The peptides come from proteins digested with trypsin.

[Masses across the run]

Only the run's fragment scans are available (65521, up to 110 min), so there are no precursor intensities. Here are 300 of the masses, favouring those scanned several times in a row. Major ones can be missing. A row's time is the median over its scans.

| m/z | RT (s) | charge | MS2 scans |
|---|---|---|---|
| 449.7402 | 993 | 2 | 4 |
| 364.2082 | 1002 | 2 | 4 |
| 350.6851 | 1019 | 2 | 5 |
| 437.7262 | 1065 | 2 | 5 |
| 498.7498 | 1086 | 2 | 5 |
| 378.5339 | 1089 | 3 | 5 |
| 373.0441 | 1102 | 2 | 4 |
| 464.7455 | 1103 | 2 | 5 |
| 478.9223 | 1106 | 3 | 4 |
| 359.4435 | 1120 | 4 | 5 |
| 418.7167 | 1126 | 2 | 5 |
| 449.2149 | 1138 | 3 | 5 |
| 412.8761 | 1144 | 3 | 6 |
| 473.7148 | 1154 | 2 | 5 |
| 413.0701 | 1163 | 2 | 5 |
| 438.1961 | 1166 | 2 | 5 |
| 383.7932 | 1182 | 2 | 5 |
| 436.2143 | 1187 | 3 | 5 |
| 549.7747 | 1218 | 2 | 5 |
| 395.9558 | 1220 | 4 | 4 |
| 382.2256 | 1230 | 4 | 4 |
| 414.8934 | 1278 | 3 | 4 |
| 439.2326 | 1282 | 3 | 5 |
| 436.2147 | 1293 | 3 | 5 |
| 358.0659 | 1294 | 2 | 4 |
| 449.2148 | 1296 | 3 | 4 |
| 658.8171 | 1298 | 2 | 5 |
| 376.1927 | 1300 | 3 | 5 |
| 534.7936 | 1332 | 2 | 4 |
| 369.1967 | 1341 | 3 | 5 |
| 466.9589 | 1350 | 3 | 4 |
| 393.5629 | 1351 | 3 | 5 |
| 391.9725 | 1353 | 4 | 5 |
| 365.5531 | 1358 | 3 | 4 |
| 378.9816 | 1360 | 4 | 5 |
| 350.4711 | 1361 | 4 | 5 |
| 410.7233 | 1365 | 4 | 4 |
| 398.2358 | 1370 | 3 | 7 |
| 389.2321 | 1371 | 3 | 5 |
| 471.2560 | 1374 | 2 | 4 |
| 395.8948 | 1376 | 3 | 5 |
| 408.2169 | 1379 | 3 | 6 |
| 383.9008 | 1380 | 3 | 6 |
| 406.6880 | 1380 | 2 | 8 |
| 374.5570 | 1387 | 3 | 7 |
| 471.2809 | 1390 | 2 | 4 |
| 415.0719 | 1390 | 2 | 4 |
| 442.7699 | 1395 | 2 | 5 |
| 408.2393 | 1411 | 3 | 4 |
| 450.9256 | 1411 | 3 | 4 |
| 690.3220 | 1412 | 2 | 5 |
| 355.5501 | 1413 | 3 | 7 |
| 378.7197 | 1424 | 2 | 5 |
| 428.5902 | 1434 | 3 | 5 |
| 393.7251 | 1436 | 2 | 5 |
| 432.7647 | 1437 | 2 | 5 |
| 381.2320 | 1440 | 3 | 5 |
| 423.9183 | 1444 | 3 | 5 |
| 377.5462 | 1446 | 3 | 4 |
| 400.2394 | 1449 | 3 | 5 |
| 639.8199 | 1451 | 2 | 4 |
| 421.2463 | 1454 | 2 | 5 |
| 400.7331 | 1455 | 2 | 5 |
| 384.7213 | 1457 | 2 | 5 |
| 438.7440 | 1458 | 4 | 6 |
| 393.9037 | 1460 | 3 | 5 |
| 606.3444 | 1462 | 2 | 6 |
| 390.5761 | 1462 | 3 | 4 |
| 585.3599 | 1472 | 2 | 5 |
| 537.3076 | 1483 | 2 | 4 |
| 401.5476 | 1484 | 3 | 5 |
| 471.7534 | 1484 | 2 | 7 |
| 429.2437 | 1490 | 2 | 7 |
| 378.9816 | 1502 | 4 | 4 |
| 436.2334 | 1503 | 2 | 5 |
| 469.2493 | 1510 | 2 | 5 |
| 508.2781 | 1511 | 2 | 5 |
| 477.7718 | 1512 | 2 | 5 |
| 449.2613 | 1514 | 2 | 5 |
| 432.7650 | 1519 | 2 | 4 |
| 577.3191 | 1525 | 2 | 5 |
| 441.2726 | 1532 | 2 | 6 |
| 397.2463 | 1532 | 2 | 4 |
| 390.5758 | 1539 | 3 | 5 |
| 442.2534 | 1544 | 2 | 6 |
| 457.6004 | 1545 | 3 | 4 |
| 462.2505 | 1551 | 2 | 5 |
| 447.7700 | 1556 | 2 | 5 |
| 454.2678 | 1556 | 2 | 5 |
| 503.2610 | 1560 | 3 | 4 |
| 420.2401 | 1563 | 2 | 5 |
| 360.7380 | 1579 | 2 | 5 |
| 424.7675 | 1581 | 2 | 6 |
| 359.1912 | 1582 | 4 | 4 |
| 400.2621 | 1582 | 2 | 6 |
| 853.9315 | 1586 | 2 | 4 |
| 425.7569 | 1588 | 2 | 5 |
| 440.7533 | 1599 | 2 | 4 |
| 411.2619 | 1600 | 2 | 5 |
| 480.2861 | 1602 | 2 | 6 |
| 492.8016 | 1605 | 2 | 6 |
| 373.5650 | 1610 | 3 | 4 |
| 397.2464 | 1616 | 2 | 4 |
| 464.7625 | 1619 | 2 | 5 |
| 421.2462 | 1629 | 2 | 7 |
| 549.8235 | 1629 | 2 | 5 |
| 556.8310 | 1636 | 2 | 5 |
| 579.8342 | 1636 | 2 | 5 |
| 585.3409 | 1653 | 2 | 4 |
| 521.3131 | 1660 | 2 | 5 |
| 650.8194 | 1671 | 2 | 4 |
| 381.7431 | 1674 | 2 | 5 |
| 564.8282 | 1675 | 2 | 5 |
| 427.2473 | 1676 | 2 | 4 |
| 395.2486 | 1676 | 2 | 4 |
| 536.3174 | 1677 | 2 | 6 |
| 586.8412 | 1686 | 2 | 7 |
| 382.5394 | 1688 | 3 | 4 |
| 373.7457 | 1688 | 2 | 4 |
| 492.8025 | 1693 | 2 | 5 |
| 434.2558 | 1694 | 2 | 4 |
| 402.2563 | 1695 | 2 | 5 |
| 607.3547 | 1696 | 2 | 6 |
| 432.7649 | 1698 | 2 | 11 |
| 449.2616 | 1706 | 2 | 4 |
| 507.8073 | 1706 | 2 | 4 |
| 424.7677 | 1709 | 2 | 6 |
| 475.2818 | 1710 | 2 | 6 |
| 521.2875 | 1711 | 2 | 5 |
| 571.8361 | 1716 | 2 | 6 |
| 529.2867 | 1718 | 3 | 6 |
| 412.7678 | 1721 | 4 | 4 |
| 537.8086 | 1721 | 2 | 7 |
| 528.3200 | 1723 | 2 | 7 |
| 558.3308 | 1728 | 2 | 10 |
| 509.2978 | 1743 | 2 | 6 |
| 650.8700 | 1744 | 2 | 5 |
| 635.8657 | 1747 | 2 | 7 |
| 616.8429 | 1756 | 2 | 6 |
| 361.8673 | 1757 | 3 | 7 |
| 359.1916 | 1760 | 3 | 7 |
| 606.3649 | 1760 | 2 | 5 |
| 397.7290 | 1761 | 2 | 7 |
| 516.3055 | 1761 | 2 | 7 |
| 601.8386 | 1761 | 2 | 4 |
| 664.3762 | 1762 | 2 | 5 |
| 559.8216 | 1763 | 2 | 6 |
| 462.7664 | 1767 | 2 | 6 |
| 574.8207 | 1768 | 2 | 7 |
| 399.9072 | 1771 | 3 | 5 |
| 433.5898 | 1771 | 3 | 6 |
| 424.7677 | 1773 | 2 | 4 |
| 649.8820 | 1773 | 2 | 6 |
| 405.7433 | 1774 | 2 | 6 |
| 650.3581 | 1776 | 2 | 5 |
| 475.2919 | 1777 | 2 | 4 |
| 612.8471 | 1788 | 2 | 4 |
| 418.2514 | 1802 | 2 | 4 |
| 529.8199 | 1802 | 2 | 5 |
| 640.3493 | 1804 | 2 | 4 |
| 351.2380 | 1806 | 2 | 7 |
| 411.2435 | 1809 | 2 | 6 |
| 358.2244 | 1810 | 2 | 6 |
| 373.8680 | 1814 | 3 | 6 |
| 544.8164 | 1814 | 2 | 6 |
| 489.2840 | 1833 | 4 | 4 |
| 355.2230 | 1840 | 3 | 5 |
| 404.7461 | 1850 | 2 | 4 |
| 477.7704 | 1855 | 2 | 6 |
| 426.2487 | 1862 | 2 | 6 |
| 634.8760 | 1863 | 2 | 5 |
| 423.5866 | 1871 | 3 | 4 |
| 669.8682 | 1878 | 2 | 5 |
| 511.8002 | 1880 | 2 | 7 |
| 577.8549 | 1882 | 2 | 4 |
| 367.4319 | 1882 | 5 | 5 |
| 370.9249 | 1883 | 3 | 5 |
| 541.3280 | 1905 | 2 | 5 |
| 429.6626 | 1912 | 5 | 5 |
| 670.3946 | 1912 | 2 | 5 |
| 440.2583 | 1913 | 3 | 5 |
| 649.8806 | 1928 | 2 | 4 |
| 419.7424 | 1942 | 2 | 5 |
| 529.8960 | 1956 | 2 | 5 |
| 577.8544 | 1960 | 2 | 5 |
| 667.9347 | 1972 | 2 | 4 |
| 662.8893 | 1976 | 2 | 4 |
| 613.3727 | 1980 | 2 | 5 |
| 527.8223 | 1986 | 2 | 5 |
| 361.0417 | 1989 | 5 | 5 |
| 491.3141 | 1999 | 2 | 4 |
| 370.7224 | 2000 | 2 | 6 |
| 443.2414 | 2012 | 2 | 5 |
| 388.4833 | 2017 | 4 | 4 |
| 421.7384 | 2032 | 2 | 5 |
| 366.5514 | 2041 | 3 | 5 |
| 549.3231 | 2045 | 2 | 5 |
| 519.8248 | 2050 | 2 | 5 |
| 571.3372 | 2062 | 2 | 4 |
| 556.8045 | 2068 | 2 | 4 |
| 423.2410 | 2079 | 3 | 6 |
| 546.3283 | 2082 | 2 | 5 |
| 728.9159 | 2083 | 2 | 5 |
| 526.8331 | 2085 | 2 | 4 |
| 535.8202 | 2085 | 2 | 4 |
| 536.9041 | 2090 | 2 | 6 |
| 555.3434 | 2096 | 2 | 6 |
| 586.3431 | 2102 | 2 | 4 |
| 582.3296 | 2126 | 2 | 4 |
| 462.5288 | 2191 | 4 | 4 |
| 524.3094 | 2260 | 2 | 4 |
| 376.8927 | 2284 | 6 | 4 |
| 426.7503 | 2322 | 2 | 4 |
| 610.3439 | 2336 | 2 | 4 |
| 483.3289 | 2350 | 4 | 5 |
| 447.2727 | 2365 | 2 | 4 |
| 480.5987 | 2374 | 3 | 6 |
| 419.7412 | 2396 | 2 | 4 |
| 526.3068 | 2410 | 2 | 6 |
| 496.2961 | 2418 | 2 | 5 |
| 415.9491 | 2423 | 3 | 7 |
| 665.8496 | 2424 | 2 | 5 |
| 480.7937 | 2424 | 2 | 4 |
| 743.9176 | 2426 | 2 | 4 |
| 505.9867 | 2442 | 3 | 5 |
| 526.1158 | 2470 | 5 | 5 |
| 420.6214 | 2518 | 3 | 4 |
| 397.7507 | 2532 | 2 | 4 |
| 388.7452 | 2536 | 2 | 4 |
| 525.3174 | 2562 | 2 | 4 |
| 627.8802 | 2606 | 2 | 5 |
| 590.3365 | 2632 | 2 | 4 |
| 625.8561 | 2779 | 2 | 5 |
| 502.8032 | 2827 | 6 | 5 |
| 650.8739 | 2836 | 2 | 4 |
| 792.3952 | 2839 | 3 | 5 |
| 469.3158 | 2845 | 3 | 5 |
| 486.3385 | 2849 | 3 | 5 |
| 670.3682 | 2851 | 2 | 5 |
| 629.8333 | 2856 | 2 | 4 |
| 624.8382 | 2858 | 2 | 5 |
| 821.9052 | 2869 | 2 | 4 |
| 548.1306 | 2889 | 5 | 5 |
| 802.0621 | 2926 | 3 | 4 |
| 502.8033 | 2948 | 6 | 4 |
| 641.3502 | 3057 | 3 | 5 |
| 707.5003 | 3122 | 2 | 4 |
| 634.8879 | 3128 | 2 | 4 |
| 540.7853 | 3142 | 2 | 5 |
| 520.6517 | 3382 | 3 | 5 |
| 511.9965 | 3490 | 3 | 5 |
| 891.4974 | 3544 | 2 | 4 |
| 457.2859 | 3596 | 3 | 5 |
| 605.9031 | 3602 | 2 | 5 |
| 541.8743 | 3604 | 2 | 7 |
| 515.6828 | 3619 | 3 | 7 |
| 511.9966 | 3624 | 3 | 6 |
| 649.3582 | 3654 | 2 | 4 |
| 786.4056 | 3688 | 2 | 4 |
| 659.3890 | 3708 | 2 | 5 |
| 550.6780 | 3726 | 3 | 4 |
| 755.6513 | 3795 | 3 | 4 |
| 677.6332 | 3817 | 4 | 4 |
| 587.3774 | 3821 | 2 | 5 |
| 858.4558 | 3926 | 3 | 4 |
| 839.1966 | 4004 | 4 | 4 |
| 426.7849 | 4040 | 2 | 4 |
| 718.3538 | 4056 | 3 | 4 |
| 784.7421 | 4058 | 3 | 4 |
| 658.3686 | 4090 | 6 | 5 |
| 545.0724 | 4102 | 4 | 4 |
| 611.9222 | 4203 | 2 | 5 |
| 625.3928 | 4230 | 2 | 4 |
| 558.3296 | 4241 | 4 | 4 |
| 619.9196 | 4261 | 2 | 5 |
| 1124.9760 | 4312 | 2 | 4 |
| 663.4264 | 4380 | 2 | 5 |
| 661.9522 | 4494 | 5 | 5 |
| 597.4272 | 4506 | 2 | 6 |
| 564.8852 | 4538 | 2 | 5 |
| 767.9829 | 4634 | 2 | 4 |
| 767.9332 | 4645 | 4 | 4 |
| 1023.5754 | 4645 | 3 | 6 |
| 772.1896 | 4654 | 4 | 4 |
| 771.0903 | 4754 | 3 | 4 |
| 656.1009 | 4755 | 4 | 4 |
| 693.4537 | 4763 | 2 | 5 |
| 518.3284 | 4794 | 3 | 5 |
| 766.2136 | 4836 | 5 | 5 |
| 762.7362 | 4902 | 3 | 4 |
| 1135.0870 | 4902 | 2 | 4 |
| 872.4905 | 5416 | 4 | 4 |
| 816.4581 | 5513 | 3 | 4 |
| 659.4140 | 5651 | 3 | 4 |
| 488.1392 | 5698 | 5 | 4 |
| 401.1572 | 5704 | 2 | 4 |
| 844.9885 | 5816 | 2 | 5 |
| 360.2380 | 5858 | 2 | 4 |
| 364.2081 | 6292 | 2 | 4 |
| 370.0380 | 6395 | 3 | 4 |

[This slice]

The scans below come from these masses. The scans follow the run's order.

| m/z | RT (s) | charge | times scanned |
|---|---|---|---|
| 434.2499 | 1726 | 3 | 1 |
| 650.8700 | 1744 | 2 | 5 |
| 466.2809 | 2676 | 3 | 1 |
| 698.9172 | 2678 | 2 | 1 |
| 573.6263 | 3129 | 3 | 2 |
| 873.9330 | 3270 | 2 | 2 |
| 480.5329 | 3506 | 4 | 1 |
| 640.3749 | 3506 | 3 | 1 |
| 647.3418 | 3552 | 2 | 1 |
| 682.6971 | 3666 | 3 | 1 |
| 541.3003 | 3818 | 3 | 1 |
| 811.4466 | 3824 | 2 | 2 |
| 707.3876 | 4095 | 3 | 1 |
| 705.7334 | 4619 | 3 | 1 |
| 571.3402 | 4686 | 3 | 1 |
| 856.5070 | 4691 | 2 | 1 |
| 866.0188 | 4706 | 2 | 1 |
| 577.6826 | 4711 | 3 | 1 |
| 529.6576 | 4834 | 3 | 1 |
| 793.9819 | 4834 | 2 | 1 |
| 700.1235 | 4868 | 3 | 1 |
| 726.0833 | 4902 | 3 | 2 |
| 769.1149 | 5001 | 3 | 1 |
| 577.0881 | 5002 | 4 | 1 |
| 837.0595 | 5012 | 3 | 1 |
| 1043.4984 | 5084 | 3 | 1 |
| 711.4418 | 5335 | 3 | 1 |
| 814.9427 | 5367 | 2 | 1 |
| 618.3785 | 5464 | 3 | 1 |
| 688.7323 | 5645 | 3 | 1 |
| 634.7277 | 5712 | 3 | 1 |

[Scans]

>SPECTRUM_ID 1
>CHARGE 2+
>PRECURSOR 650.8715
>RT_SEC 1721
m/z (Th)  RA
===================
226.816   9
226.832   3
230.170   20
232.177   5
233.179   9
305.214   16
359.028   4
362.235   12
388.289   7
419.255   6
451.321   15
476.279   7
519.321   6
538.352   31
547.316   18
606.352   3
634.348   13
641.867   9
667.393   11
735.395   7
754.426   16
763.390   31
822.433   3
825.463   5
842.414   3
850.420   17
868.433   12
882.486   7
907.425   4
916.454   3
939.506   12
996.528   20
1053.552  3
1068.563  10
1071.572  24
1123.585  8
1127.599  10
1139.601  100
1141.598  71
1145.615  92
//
Peak assignments: 451.321: y1, 538.352: y2, 667.393: y3, 754.426: y4, 825.463: y5, 882.486: y6, 939.506: y7, 362.235: b1, 419.255: b2, 476.279: b3, 547.316: b4, 634.348: b5, 763.390: b6, 850.420: b7, 519.321: a4, 606.352: a5, 735.395: a6, 822.433: a7, 641.867: precursor-H2O++, 305.214: intact tag
Assignment: (+304.21)-GGGASESK(+304.21)
Confidence: 0.99

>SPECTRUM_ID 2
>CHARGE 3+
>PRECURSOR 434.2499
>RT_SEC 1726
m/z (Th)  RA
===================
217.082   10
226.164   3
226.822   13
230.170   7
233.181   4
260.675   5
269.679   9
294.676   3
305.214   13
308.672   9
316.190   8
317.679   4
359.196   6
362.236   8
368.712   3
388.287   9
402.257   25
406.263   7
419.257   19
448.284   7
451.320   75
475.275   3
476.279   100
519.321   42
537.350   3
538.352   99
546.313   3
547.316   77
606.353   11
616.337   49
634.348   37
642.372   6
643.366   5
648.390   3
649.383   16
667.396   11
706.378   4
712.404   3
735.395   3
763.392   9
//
Same neutral mass as scan 1, in a different charge state and at about the same time. Recurring here: scan 1's b2, b3, b4, b5, b6, y1, y2 and y3.
Peak assignments: 451.320: y1, 226.164: y1++, 538.352: y2, 269.679: y2++, 667.396: y3, 362.236: b1, 419.257: b2, 476.279: b3, 547.316: b4, 634.348: b5, 763.392: b6, 260.675: y2-H2O++, 649.383: y3-H2O, 368.712: y4-H2O++, 616.337: b5-H2O, 448.284: a3, 519.321: a4, 606.353: a5, 735.395: a6, 217.082: internal-SE, 305.214: intact tag
Assignment: (+304.21)-GGGASESK(+304.21)
Confidence: 0.99

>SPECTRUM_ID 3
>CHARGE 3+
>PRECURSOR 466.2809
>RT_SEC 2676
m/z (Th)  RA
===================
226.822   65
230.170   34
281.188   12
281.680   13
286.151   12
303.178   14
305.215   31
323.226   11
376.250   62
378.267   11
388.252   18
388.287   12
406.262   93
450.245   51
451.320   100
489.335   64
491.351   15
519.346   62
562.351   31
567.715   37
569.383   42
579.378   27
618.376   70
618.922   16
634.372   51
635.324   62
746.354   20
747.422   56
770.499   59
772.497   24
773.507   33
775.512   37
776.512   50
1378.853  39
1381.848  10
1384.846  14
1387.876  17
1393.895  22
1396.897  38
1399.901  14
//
Peak assignments: 451.320: y1, 579.378: y2, 376.250: b1, 489.335: b2, 618.376: b3, 747.422: b4, 562.351: y2-NH3, 281.680: y2-NH3++, 305.215: intact tag
Assignment: (+304.21)-AIEEAQK(+304.21)
Confidence: 0.99

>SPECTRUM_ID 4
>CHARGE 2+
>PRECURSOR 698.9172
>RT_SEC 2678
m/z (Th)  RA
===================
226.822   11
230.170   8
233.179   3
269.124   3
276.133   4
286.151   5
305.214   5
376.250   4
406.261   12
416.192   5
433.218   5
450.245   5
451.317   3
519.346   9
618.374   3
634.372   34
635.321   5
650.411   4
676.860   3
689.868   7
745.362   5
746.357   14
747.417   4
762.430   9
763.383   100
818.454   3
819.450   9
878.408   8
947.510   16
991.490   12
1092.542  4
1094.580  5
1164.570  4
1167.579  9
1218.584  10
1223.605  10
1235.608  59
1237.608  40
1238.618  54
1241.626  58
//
Peak assignments: 451.317: y1, 650.411: y3, 376.250: b1, 618.374: b3, 747.417: b4, 762.430: y4-NH3, 305.214: intact tag
Assignment: (+304.21)-AELEQAK(+304.21)
Confidence: 0.40
Other contenders: (+304.21)-AIEEAQK(+304.21) (0.20); something else (0.40)
More than one sequence is compatible with the scan.
Looks chimeric with: (+304.21)-TLDQGQFQR (2+, m/z 698.88): 450.245: y3, 519.346: b2, 634.372: b3, 635.321: y5, 763.383: y6, 819.450: b5, 878.408: y7, 947.510: b6, 991.490: y8, 1094.580: b7

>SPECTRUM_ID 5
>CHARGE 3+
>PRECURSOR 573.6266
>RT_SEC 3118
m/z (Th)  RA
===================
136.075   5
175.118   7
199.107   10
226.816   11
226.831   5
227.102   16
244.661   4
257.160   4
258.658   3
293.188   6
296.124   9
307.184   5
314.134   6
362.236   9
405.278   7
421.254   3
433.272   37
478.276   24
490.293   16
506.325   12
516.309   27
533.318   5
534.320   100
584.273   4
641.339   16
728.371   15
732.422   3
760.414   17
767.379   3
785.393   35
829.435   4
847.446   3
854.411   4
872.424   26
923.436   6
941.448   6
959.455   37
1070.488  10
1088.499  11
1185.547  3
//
Peak assignments: 175.118: y1, 421.254: y3, 478.276: y4, 641.339: y5, 728.371: y6, 785.393: y7, 872.424: y8, 959.455: y9, 1088.499: y10, 1185.547: y11, 362.236: b1, 433.272: b2, 534.320: b3, 760.414: b5, 847.446: b6, 257.160: y2-NH3, 767.379: y7-H2O, 854.411: y8-H2O, 941.448: y9-H2O, 1070.488: y10-H2O, 584.273: y11-H2O++, 516.309: b3-H2O, 829.435: b6-H2O, 405.278: a2, 506.325: a3, 732.422: a5, 199.107: internal-TP, 227.102: internal-PE, 296.124: internal-PES-H2O, 314.134: internal-PES, 136.075: Imm-Y
Assignment: (+304.21)-GATPESSGSYGFVR
Confidence: 0.99

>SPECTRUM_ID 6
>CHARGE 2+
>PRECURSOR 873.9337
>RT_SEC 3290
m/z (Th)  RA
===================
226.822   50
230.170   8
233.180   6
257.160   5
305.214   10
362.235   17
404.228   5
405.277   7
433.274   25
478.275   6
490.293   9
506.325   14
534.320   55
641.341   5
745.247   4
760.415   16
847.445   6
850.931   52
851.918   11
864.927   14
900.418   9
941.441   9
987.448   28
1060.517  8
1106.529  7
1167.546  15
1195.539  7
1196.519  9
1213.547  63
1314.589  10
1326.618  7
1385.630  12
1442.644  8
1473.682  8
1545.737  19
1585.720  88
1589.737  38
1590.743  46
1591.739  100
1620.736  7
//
Peak assignments: 478.275: y4, 641.341: y5, 900.418: y8, 987.448: y9, 1213.547: y11, 1314.589: y12, 1385.630: y13, 362.235: b1, 433.274: b2, 534.320: b3, 760.415: b5, 847.445: b6, 1106.529: b9, 1326.618: b11, 1473.682: b12, 257.160: y2-NH3, 404.228: y3-NH3, 1195.539: y11-H2O, 1196.519: y11-NH3, 405.277: a2, 506.325: a3, 864.927: precursor-H2O++, 305.214: intact tag
Assignment: (+304.21)-GATPESSGS(+27.99)YGFVR
Confidence: 0.45
Other contenders: (+304.21)-GATPESS(+27.99)GSYGFVR (0.45)
Same sequence; the site is what is uncertain.

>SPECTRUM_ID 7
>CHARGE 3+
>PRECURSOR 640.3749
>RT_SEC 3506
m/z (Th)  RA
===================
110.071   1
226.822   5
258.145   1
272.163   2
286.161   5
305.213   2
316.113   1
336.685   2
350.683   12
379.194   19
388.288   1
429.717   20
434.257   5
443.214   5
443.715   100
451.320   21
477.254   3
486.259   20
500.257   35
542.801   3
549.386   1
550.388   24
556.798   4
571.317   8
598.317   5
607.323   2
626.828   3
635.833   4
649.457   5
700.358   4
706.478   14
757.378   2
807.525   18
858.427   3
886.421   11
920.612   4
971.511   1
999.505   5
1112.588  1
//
Peak assignments: 451.320: y1, 550.388: y2, 649.457: y3, 706.478: y4, 807.525: y5, 920.612: y6, 434.257: b1, 571.317: b2, 286.161: b2++, 700.358: b3, 350.683: b3++, 757.378: b4, 379.194: b4++, 886.421: b5, 443.715: b5++, 999.505: b6, 500.257: b6++, 1112.588: b7, 556.798: b7++, 607.323: b8++, 635.833: b9++, 598.317: b8-H2O++, 626.828: b9-H2O++, 858.427: a5, 971.511: a6, 258.145: internal-TGV, 316.113: internal-EGE, 110.071: Imm-H, 305.213: intact tag
Assignment: (+304.21)-EHEGEIITGVVK(+304.21)
Confidence: 0.99

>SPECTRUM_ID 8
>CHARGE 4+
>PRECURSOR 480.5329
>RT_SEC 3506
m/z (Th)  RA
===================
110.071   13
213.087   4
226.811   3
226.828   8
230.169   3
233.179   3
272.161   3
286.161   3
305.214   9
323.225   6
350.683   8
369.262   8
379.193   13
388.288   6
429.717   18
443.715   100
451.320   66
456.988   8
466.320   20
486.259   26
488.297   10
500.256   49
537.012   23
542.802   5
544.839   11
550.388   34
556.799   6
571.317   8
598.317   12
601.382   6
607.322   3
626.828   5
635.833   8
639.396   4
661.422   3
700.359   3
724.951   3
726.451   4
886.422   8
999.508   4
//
Same neutral mass as scan 7, at another charge and at about the same time. Shared peaks include scan 7's b5++, b6, b6++, b7++, b8++, b9++, y1 and y2.
Peak assignments: 451.320: y1, 550.388: y2, 571.317: b2, 286.161: b2++, 700.359: b3, 350.683: b3++, 379.193: b4++, 886.422: b5, 443.715: b5++, 999.508: b6, 500.256: b6++, 556.799: b7++, 607.322: b8++, 635.833: b9++, 601.382: y9-H2O++, 598.317: b8-H2O++, 626.828: b9-H2O++, 272.161: internal-ITG, 110.071: Imm-H, 305.214: intact tag
Assignment: (+304.21)-EHEGEIITGVVK(+304.21)
Confidence: 0.99

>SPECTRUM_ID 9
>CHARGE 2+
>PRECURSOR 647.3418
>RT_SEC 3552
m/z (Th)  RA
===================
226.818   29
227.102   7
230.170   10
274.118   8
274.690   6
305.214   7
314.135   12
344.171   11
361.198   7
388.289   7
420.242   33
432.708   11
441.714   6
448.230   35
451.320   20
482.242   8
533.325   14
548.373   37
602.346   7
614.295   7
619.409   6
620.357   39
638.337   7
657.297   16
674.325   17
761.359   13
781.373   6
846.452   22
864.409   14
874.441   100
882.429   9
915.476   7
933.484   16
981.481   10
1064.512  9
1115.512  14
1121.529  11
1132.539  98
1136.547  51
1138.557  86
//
Peak assignments: 361.198: y2, 448.230: y3, 674.325: y5, 761.359: y6, 874.441: y7, 420.242: b1, 533.325: b2, 620.357: b3, 846.452: b5, 933.484: b6, 344.171: y2-NH3, 657.297: y5-NH3, 602.346: b3-H2O, 915.476: b6-H2O, 638.337: precursor-H2O++, 227.102: internal-PE, 274.118: internal-SW, 314.135: internal-SPE, 305.214: intact tag
Assignment: (+304.21)-DLSPESWR
Confidence: 0.99

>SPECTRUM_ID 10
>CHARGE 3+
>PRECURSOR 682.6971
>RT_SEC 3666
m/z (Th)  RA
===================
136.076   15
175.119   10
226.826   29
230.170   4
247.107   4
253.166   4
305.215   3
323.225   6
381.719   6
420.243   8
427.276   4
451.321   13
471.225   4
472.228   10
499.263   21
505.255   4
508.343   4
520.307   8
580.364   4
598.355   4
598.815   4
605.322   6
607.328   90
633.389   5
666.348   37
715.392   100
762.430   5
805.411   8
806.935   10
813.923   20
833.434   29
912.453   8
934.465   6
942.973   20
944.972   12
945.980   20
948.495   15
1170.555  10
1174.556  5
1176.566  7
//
Peak assignments: 175.119: y1, 505.255: y4, 715.392: y6, 607.328: y10++, 813.923: y14++, 420.243: b1, 605.322: b3, 833.434: b5, 666.348: b9++, 806.935: b12++, 598.815: y10-NH3++, 805.411: y14-NH3++, 520.307: a2, 499.263: internal-DLRN, 305.215: intact tag
Assignment: (+304.21)-DQGIDLRNDPLAMQR
Confidence: 0.99

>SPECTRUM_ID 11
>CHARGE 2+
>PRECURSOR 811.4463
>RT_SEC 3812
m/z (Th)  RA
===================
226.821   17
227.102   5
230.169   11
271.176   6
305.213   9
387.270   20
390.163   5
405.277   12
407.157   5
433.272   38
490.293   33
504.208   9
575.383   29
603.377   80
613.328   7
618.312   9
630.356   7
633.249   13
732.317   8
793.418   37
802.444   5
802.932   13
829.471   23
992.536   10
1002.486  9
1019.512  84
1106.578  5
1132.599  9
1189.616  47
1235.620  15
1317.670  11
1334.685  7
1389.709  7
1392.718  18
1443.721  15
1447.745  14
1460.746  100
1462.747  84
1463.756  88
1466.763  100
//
Peak assignments: 387.270: y3, 630.356: y5, 793.418: y6, 1019.512: y8, 1132.599: y9, 1189.616: y10, 433.272: b1, 490.293: b2, 603.377: b3, 829.471: b5, 992.536: b6, 1106.578: b7, 1235.620: b8, 1334.685: b9, 271.176: y2-NH3, 613.328: y5-NH3, 1002.486: y8-NH3, 1317.670: b9-NH3, 405.277: a1, 575.383: a3, 802.444: precursor-H2O++, 802.932: precursor-NH3++, 227.102: internal-PE, 390.163: internal-PEY, 407.157: internal-EYN, 504.208: internal-PEYN, 633.249: internal-PEYNE, 732.317: internal-PEYNEV, 305.213: intact tag
Assignment: (+304.21)-QGLPEYNEVLR
Confidence: 0.99

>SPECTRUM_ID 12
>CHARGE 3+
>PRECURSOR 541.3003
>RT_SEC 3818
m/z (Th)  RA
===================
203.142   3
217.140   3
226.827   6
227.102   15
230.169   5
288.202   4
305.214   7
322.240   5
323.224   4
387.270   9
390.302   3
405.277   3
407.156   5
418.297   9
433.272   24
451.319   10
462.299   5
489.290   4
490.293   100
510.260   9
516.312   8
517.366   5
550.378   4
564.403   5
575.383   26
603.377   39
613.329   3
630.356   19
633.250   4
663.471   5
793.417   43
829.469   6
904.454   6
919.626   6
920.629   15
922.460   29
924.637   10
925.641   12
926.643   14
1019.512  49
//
Same neutral mass as scan 11, in a different charge state and at about the same time. Recurring here: scan 11's b1, b2, b3, b5, y3, y5, y6 and y8.
Peak assignments: 288.202: y2, 387.270: y3, 516.312: y4, 630.356: y5, 793.417: y6, 922.460: y7, 1019.512: y8, 510.260: y8++, 433.272: b1, 490.293: b2, 603.377: b3, 829.469: b5, 613.329: y5-NH3, 904.454: y7-H2O, 405.277: a1, 462.299: a2, 575.383: a3, 227.102: internal-PE, 407.156: internal-EYN, 633.250: internal-PEYNE, 305.214: intact tag
Assignment: (+304.21)-QGLPEYNEVLR
Confidence: 0.99

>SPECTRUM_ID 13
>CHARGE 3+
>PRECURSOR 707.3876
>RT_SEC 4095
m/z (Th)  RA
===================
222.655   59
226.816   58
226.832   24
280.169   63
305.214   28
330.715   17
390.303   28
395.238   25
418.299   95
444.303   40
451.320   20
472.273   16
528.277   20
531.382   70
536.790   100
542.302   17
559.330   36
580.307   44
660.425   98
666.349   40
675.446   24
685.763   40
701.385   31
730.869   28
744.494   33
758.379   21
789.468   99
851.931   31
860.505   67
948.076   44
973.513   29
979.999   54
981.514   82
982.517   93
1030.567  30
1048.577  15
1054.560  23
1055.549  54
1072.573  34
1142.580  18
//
Peak assignments: 444.303: y3, 222.655: y3++, 559.330: y4, 280.169: y4++, 1072.573: y9, 536.790: y9++, 580.307: y10++, 666.349: y12++, 730.869: y13++, 851.931: y15++, 418.299: b1, 531.382: b2, 660.425: b3, 789.468: b4, 860.505: b5, 1048.577: b7, 542.302: y4-NH3, 758.379: y6-NH3, 1054.560: y9-H2O, 1055.549: y9-NH3, 528.277: y9-NH3++, 1142.580: y10-NH3, 1030.567: b7-H2O, 390.303: a1, 701.385: precursor-H2O+++, 305.214: intact tag
Assignment: (+304.21)-IIEEATSPSLTDDLRR
Confidence: 0.99

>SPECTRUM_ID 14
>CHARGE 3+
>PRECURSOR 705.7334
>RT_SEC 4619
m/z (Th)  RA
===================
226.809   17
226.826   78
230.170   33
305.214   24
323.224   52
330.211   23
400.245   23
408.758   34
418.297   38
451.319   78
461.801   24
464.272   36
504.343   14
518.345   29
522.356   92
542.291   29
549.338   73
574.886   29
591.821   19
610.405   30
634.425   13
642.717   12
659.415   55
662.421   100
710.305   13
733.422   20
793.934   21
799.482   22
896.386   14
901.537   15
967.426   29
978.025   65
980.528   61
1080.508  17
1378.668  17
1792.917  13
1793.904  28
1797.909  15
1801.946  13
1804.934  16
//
Peak assignments: 710.305: y6, 896.386: y7, 967.426: y8, 1080.508: y9, 1378.668: y12, 461.801: b3++, 518.345: b4++, 574.886: b5++, 610.405: b6++, 305.214: intact tag
Assignment: (+304.21)-K(+304.21)GQILAWMSSTER
Confidence: 0.99

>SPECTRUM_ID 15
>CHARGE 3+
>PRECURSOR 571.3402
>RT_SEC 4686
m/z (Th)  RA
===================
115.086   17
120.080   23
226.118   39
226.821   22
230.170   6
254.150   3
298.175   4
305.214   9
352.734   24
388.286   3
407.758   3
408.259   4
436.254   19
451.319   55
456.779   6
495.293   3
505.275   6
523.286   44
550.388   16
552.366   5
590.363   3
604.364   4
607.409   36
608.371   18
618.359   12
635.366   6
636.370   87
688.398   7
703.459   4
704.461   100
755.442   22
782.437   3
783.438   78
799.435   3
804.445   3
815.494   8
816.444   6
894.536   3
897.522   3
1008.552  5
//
Peak assignments: 451.319: y1, 550.388: y2, 607.409: y3, 704.461: y4, 352.734: y4++, 436.254: b1, 523.286: b2, 636.370: b3, 783.438: b4, 1008.552: b6, 815.494: y5-NH3, 456.779: y6-NH3++, 505.275: b2-H2O, 618.359: b3-H2O, 408.259: a1, 495.293: a2, 608.371: a3, 755.442: a4, 226.118: internal-PQ, 254.150: internal-PGV, 120.080: Imm-F, 305.214: intact tag
Assignment: (+304.21)-MSLFPQPGVK(+304.21)
Confidence: 0.99

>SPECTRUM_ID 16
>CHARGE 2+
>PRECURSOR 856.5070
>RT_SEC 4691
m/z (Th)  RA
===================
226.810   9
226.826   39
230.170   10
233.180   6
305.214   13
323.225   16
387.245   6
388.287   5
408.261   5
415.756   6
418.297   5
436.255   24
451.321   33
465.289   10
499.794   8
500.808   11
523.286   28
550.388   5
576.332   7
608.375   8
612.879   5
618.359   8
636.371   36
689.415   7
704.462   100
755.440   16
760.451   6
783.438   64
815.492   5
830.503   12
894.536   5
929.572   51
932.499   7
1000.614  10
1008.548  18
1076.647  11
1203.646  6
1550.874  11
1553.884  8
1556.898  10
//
Same neutral mass as scan 15, in a different charge state and at about the same time. The peaks in common include that scan's b1, b2, b3, b4, b6, y1, y2 and y4.
Peak assignments: 451.321: y1, 550.388: y2, 704.462: y4, 929.572: y6, 465.289: y6++, 1076.647: y7, 436.255: b1, 523.286: b2, 636.371: b3, 783.438: b4, 1008.548: b6, 815.492: y5-NH3, 618.359: b3-H2O, 408.261: a1, 608.375: a3, 755.440: a4, 305.214: intact tag
Assignment: (+304.21)-MSLFPQPGVK(+304.21)
Confidence: 0.99

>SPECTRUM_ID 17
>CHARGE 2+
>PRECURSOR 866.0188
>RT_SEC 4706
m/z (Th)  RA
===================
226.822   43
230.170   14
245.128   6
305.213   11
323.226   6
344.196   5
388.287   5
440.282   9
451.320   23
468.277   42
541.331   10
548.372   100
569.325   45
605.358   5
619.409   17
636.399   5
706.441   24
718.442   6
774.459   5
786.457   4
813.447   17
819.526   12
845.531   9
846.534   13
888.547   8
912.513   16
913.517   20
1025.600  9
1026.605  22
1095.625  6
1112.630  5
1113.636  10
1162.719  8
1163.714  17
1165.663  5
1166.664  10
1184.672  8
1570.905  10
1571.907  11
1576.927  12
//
Peak assignments: 451.320: y1, 548.372: y2, 619.409: y3, 706.441: y4, 819.526: y5, 1162.719: y8, 468.277: b1, 569.325: b2, 813.447: b4, 912.513: b5, 1025.600: b6, 1112.630: b7, 1165.663: b8-H2O, 440.282: a1, 541.331: a2, 245.128: internal-PF, 344.196: internal-PFV, 305.213: intact tag
Assignment: (+304.21)-YTPFVISAPK(+304.21)
Confidence: 0.99

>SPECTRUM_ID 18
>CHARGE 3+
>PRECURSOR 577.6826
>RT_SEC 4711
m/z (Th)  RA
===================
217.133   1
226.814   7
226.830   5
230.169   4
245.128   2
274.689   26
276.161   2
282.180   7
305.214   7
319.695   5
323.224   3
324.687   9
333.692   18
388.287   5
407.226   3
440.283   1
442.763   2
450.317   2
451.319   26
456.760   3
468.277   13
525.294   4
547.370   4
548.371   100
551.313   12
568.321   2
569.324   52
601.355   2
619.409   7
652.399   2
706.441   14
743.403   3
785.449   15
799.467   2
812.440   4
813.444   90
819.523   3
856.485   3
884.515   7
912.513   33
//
The same neutral mass as scan 17, in a different charge state and at about the same time. Shared peaks include scan 17's b2, b4, b5, y1, y2, y3, y4 and y5.
Peak assignments: 451.319: y1, 548.371: y2, 274.689: y2++, 619.409: y3, 706.441: y4, 819.523: y5, 468.277: b1, 569.324: b2, 813.444: b4, 912.513: b5, 551.313: b2-H2O, 440.283: a1, 785.449: a4, 884.515: a5, 217.133: internal-PF-CO, 245.128: internal-PF, 305.214: intact tag
Assignment: (+304.21)-YTPFVISAPK(+304.21)
Confidence: 0.99

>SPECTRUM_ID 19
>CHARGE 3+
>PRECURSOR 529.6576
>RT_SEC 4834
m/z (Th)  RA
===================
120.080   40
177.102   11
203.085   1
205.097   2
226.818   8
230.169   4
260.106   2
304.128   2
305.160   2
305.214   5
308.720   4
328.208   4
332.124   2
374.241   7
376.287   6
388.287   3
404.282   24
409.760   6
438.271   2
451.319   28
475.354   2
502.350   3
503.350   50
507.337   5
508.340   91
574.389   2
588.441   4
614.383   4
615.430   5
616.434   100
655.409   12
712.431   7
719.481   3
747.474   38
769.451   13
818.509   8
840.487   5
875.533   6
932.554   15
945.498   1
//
Peak assignments: 451.319: y1, 508.340: y2, 655.409: y3, 328.208: y3++, 712.431: y4, 769.451: y5, 840.487: y6, 404.282: b1, 503.350: b2, 616.434: b3, 747.474: b4, 818.509: b5, 875.533: b6, 932.554: b7, 376.287: a1, 475.354: a2, 588.441: a3, 719.481: a4, 177.102: internal-GF-CO, 203.085: internal-MA, 205.097: internal-GF, 260.106: internal-MAG, 120.080: Imm-F, 305.214: intact tag
Assignment: (+304.21)-VVLMAGGFGK(+304.21)
Confidence: 0.99

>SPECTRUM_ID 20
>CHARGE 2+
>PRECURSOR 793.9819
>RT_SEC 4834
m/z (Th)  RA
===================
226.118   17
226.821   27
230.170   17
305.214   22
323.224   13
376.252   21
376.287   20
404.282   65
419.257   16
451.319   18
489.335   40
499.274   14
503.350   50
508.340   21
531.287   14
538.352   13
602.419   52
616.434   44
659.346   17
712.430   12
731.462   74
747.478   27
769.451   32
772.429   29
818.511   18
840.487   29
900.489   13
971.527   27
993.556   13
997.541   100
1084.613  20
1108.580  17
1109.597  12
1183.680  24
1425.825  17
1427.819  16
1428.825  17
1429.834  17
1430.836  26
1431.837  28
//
The same neutral mass as scan 19, in a different charge state and at about the same time. Shared peaks include scan 19's b3, b4, b5, y1, y2, y4, y5 and y6.
Peak assignments: 451.319: y1, 508.340: y2, 712.430: y4, 769.451: y5, 840.487: y6, 971.527: y7, 1084.613: y8, 1183.680: y9, 404.282: b1, 503.350: b2, 616.434: b3, 747.478: b4, 818.511: b5, 376.287: a1, 305.214: intact tag
Assignment: (+304.21)-VVLMAGGFGK(+304.21)
Confidence: 0.99

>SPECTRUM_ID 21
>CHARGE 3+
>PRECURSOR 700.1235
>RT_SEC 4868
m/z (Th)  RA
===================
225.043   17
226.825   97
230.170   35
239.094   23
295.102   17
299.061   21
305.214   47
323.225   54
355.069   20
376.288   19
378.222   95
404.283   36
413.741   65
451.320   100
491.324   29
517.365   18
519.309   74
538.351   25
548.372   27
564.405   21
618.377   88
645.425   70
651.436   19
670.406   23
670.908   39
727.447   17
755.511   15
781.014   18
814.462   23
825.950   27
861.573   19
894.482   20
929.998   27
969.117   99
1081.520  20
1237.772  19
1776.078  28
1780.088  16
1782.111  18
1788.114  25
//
Peak assignments: 451.320: y1, 538.351: y2, 651.436: y3, 861.573: y5, 404.283: b1, 517.365: b2, 781.014: b12++, 755.511: b4-NH3, 376.288: a1, 305.214: intact tag
Assignment: (+304.21)-VIVRPPLSAPLLSK(+304.21)
Confidence: 0.85
Other contenders: something else (0.15)

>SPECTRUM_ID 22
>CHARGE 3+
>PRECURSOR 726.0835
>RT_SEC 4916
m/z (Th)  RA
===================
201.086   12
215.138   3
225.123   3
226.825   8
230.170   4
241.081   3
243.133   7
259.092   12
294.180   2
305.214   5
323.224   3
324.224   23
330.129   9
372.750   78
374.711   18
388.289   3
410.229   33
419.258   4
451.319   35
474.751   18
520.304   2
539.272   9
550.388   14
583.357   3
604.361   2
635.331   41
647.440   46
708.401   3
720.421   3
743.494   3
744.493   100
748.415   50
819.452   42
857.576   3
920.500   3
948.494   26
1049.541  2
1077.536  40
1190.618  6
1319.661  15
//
Peak assignments: 451.319: y1, 550.388: y2, 647.440: y3, 324.224: y3++, 744.493: y4, 372.750: y4++, 857.576: y5, 419.258: b1, 520.304: b2, 635.331: b3, 748.415: b4, 819.452: b5, 948.494: b6, 1077.536: b7, 1190.618: b8, 1319.661: b9, 720.421: a4, 920.500: a6, 1049.541: a7, 201.086: internal-AE, 215.138: internal-EL-CO, 225.123: internal-EL-H2O, 241.081: internal-EE-H2O, 243.133: internal-EL, 259.092: internal-EE, 294.180: internal-PPV, 330.129: internal-AEE, 305.214: intact tag
Assignment: (+304.21)-NTDIAEELELPPVK(+304.21)
Confidence: 0.99

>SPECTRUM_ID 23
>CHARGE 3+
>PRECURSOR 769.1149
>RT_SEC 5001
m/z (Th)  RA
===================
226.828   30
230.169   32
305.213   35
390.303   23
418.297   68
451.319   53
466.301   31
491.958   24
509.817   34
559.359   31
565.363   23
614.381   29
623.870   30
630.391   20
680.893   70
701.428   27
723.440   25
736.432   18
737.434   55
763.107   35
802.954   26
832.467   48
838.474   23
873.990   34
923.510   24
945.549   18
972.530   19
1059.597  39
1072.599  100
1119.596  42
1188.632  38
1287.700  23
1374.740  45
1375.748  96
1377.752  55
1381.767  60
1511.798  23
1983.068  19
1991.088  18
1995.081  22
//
Peak assignments: 559.359: y5, 630.391: y6, 701.428: y7, 832.467: y8, 945.549: y9, 1059.597: y10, 1188.632: y11, 1287.700: y12, 1374.740: y13, 1511.798: y14, 466.301: b3++, 509.817: b4++, 623.870: b6++, 680.893: b7++, 737.434: b8++, 802.954: b9++, 838.474: b10++, 873.990: b11++, 763.107: precursor-H2O+++, 305.213: intact tag
Assignment: (+304.21)-GK(+304.21)HSVENIMAAILASR
Confidence: 0.50
Other contenders: (+304.21)-GK(+304.21)HSVENLMAAILASR (0.50)
The I/L forms fit the peaks equally well.

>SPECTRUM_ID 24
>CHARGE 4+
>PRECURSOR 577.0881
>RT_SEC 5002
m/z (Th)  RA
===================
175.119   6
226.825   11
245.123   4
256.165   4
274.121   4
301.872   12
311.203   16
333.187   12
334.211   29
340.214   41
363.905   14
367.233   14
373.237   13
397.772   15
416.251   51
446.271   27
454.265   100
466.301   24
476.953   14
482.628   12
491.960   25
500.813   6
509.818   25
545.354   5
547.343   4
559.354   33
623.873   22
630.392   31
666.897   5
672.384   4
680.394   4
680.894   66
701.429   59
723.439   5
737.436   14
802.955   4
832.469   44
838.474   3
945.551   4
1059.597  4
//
Peak assignments: 175.119: y1, 333.187: y3, 446.271: y4, 559.354: y5, 630.392: y6, 701.429: y7, 832.469: y8, 945.551: y9, 1059.597: y10, 397.772: b2++, 466.301: b3++, 311.203: b3+++, 509.818: b4++, 340.214: b4+++, 373.237: b5+++, 623.873: b6++, 416.251: b6+++, 680.894: b7++, 454.265: b7+++, 737.436: b8++, 491.960: b8+++, 802.955: b9++, 838.474: b10++, 245.123: y2-NH3, 500.813: b4-H2O++, 672.384: b7-NH3++, 256.165: internal-AAI, 274.121: internal-MAA
Assignment: (+304.21)-GK(+304.21)HSVENIMAAILASR
Confidence: 0.50
Other contenders: (+304.21)-GK(+304.21)HSVENLMAAILASR (0.50)
The I/L forms fit the peaks equally well.

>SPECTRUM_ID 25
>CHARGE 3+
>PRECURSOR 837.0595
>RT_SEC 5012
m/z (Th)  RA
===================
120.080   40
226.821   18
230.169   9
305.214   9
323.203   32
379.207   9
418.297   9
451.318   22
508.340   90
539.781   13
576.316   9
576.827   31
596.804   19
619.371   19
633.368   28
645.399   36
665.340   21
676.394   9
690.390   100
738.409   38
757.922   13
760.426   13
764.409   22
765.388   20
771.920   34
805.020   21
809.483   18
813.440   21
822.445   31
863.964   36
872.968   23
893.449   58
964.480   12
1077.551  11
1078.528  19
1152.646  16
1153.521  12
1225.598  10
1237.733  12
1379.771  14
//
Peak assignments: 379.207: y3, 765.388: y7, 964.480: y9, 1078.528: y10, 1225.598: y11, 665.340: b4, 764.409: b5, 893.449: b6, 1153.521: b8, 120.080: Imm-F, 305.214: intact tag
Assignment: (+304.21)-SGDTVEMEMFNAQGESIFGR
Confidence: 0.90
Looks chimeric with: (+304.21)-FRPYVGAGINYTTFFDNGFNDHGK(+304.21) (4+, m/z 837.18): 451.318: y1, 508.340: y2, 645.399: y3, 760.426: y4, 1152.646: b8, 1379.771: b10

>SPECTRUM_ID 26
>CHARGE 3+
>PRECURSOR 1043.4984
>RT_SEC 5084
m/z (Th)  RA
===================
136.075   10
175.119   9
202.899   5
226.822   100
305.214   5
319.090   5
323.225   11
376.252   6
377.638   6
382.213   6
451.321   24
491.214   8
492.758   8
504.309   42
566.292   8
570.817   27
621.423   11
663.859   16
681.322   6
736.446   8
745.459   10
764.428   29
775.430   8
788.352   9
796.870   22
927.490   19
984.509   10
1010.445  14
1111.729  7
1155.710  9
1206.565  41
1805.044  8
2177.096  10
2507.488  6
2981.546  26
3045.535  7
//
Peak assignments: 175.119: y1, 566.292: y4, 681.322: y5, 1010.445: y9, 1206.565: y11, 376.252: b1, 504.309: b2, 764.428: b4, 927.490: b5, 984.509: b6, 491.214: internal-LDFD, 136.075: Imm-Y, 305.214: intact tag
Assignment: (+304.21)-AQPYYGYDALDFDVPVGTNGDIYDR
Confidence: 0.90

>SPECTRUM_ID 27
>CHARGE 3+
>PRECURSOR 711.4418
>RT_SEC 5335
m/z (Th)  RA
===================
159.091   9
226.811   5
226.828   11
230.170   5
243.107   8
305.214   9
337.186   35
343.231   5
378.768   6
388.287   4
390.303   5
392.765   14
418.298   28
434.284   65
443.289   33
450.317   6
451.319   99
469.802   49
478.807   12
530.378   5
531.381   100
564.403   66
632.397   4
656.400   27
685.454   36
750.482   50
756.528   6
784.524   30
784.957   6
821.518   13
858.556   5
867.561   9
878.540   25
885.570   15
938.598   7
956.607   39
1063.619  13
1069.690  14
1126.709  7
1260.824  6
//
Peak assignments: 451.319: y1, 564.403: y2, 750.482: y3, 821.518: y4, 878.540: y5, 1063.619: y7, 418.298: b1, 531.381: b2, 685.454: b4, 784.524: b5, 885.570: b6, 956.607: b7, 1069.690: b8, 1126.709: b9, 867.561: b6-H2O, 938.598: b7-H2O, 390.303: a1, 756.528: a5, 243.107: internal-GQG, 159.091: Imm-W, 305.214: intact tag
Assignment: (+304.21)-ILPGVTAIGQGAWLK(+304.21)
Confidence: 0.99

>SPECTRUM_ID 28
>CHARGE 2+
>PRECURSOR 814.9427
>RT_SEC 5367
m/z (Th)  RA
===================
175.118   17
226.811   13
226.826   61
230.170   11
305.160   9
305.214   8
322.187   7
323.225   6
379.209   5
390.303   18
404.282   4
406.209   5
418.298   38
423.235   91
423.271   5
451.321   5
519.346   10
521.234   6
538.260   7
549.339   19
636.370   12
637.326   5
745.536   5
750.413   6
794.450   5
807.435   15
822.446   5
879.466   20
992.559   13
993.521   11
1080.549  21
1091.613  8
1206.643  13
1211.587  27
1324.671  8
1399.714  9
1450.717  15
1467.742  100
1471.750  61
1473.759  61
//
Peak assignments: 175.118: y1, 322.187: y2, 423.235: y3, 538.260: y4, 637.326: y5, 750.413: y6, 807.435: y7, 993.521: y8, 1080.549: y9, 1211.587: y10, 418.298: b1, 549.339: b2, 636.370: b3, 822.446: b4, 879.466: b5, 992.559: b6, 1091.613: b7, 1206.643: b8, 305.160: y2-NH3, 406.209: y3-NH3, 521.234: y4-NH3, 390.303: a1, 794.450: a4, 305.214: intact tag
Assignment: (+304.21)-LMSWGLVDTFR
Confidence: 0.99

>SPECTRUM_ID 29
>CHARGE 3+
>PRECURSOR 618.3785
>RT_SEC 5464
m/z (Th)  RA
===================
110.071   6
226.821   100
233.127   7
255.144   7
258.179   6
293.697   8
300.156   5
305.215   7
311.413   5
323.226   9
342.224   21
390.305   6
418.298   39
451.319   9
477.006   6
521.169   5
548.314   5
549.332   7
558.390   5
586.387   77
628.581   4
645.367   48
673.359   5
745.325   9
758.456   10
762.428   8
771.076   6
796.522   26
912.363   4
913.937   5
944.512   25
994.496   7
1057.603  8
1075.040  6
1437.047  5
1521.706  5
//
Peak assignments: 548.314: y4, 645.367: y5, 758.456: y6, 944.512: y8, 1057.603: y9, 418.298: b1, 586.387: b3, 796.522: b5, 255.144: y2-NH3, 390.305: a1, 558.390: a3, 300.156: internal-IGE, 305.215: intact tag
Assignment: (+304.21)-LPAPLIGELPYLPR
Confidence: 0.99

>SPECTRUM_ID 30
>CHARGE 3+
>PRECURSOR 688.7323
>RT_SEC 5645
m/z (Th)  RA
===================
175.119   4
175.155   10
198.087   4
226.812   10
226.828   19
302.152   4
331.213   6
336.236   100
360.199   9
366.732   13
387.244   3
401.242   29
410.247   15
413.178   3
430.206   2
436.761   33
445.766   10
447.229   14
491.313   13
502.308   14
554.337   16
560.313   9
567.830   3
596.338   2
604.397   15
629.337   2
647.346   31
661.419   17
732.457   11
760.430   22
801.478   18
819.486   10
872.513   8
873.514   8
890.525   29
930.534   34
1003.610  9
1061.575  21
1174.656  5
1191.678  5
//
Peak assignments: 175.119: y1, 360.199: y3, 447.229: y4, 560.313: y5, 647.346: y6, 760.430: y7, 873.514: y8, 930.534: y9, 1061.575: y10, 1174.656: y11, 491.313: b2, 604.397: b3, 661.419: b4, 732.457: b5, 819.486: b6, 890.525: b7, 1003.610: b8, 1191.678: b10, 430.206: y4-NH3, 629.337: y6-H2O, 801.478: b6-H2O, 872.513: b7-H2O, 302.152: internal-LMG
Assignment: (+304.21)-SVLGASALMGLLSLSGQR
Confidence: 0.99

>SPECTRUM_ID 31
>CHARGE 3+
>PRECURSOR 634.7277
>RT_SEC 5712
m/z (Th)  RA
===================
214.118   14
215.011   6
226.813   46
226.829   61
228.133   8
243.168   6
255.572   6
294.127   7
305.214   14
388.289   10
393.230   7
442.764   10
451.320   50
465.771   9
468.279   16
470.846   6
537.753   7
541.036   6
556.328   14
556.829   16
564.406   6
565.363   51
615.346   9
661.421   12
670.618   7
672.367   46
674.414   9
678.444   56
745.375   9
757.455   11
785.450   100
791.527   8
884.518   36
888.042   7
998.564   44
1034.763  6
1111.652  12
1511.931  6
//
Peak assignments: 451.320: y1, 565.363: y2, 678.444: y3, 791.527: y4, 468.279: b1, 615.346: b2, 672.367: b3, 785.450: b4, 884.518: b5, 998.564: b6, 1111.652: b7, 661.421: y3-NH3, 757.455: a4, 214.118: internal-VN, 228.133: internal-NL, 305.214: intact tag
Assignment: (+304.21)-YFGLVNLILNK(+304.21)
Confidence: 0.99

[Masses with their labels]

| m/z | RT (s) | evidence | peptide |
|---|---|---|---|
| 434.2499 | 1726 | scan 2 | (+304.21)-GGGASESK(+304.21) |
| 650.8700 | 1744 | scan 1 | (+304.21)-GGGASESK(+304.21) |
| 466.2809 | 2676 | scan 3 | (+304.21)-AIEEAQK(+304.21) |
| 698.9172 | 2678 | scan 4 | (+304.21)-AELEQAK(+304.21) (only a guess) |
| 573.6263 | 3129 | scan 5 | (+304.21)-GATPESSGSYGFVR |
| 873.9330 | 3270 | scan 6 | (+304.21)-GATPESSGS(+27.99)YGFVR (site uncertain) |
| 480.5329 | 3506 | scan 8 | (+304.21)-EHEGEIITGVVK(+304.21) |
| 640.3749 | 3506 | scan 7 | (+304.21)-EHEGEIITGVVK(+304.21) |
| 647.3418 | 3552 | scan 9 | (+304.21)-DLSPESWR |
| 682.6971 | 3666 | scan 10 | (+304.21)-DQGIDLRNDPLAMQR |
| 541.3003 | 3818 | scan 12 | (+304.21)-QGLPEYNEVLR |
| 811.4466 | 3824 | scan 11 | (+304.21)-QGLPEYNEVLR |
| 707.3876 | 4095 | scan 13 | (+304.21)-IIEEATSPSLTDDLRR |
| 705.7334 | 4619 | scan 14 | (+304.21)-K(+304.21)GQILAWMSSTER |
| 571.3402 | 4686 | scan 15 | (+304.21)-MSLFPQPGVK(+304.21) |
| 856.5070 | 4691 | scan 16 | (+304.21)-MSLFPQPGVK(+304.21) |
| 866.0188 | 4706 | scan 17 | (+304.21)-YTPFVISAPK(+304.21) |
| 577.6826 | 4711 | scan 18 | (+304.21)-YTPFVISAPK(+304.21) |
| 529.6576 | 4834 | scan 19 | (+304.21)-VVLMAGGFGK(+304.21) |
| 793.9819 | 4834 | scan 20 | (+304.21)-VVLMAGGFGK(+304.21) |
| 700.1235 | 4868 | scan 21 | (+304.21)-VIVRPPLSAPLLSK(+304.21) |
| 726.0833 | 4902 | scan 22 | (+304.21)-NTDIAEELELPPVK(+304.21) |
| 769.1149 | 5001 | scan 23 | (+304.21)-GK(+304.21)HSVENIMAAILASR (I or L uncertain) |
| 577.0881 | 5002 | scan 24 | (+304.21)-GK(+304.21)HSVENIMAAILASR (I or L uncertain) |
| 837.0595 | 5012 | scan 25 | (+304.21)-SGDTVEMEMFNAQGESIFGR |
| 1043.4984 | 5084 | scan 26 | (+304.21)-AQPYYGYDALDFDVPVGTNGDIYDR |
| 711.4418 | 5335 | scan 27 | (+304.21)-ILPGVTAIGQGAWLK(+304.21) |
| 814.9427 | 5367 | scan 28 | (+304.21)-LMSWGLVDTFR |
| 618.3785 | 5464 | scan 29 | (+304.21)-LPAPLIGELPYLPR |
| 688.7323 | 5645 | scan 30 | (+304.21)-SVLGASALMGLLSLSGQR |
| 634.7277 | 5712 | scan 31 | (+304.21)-YFGLVNLILNK(+304.21) |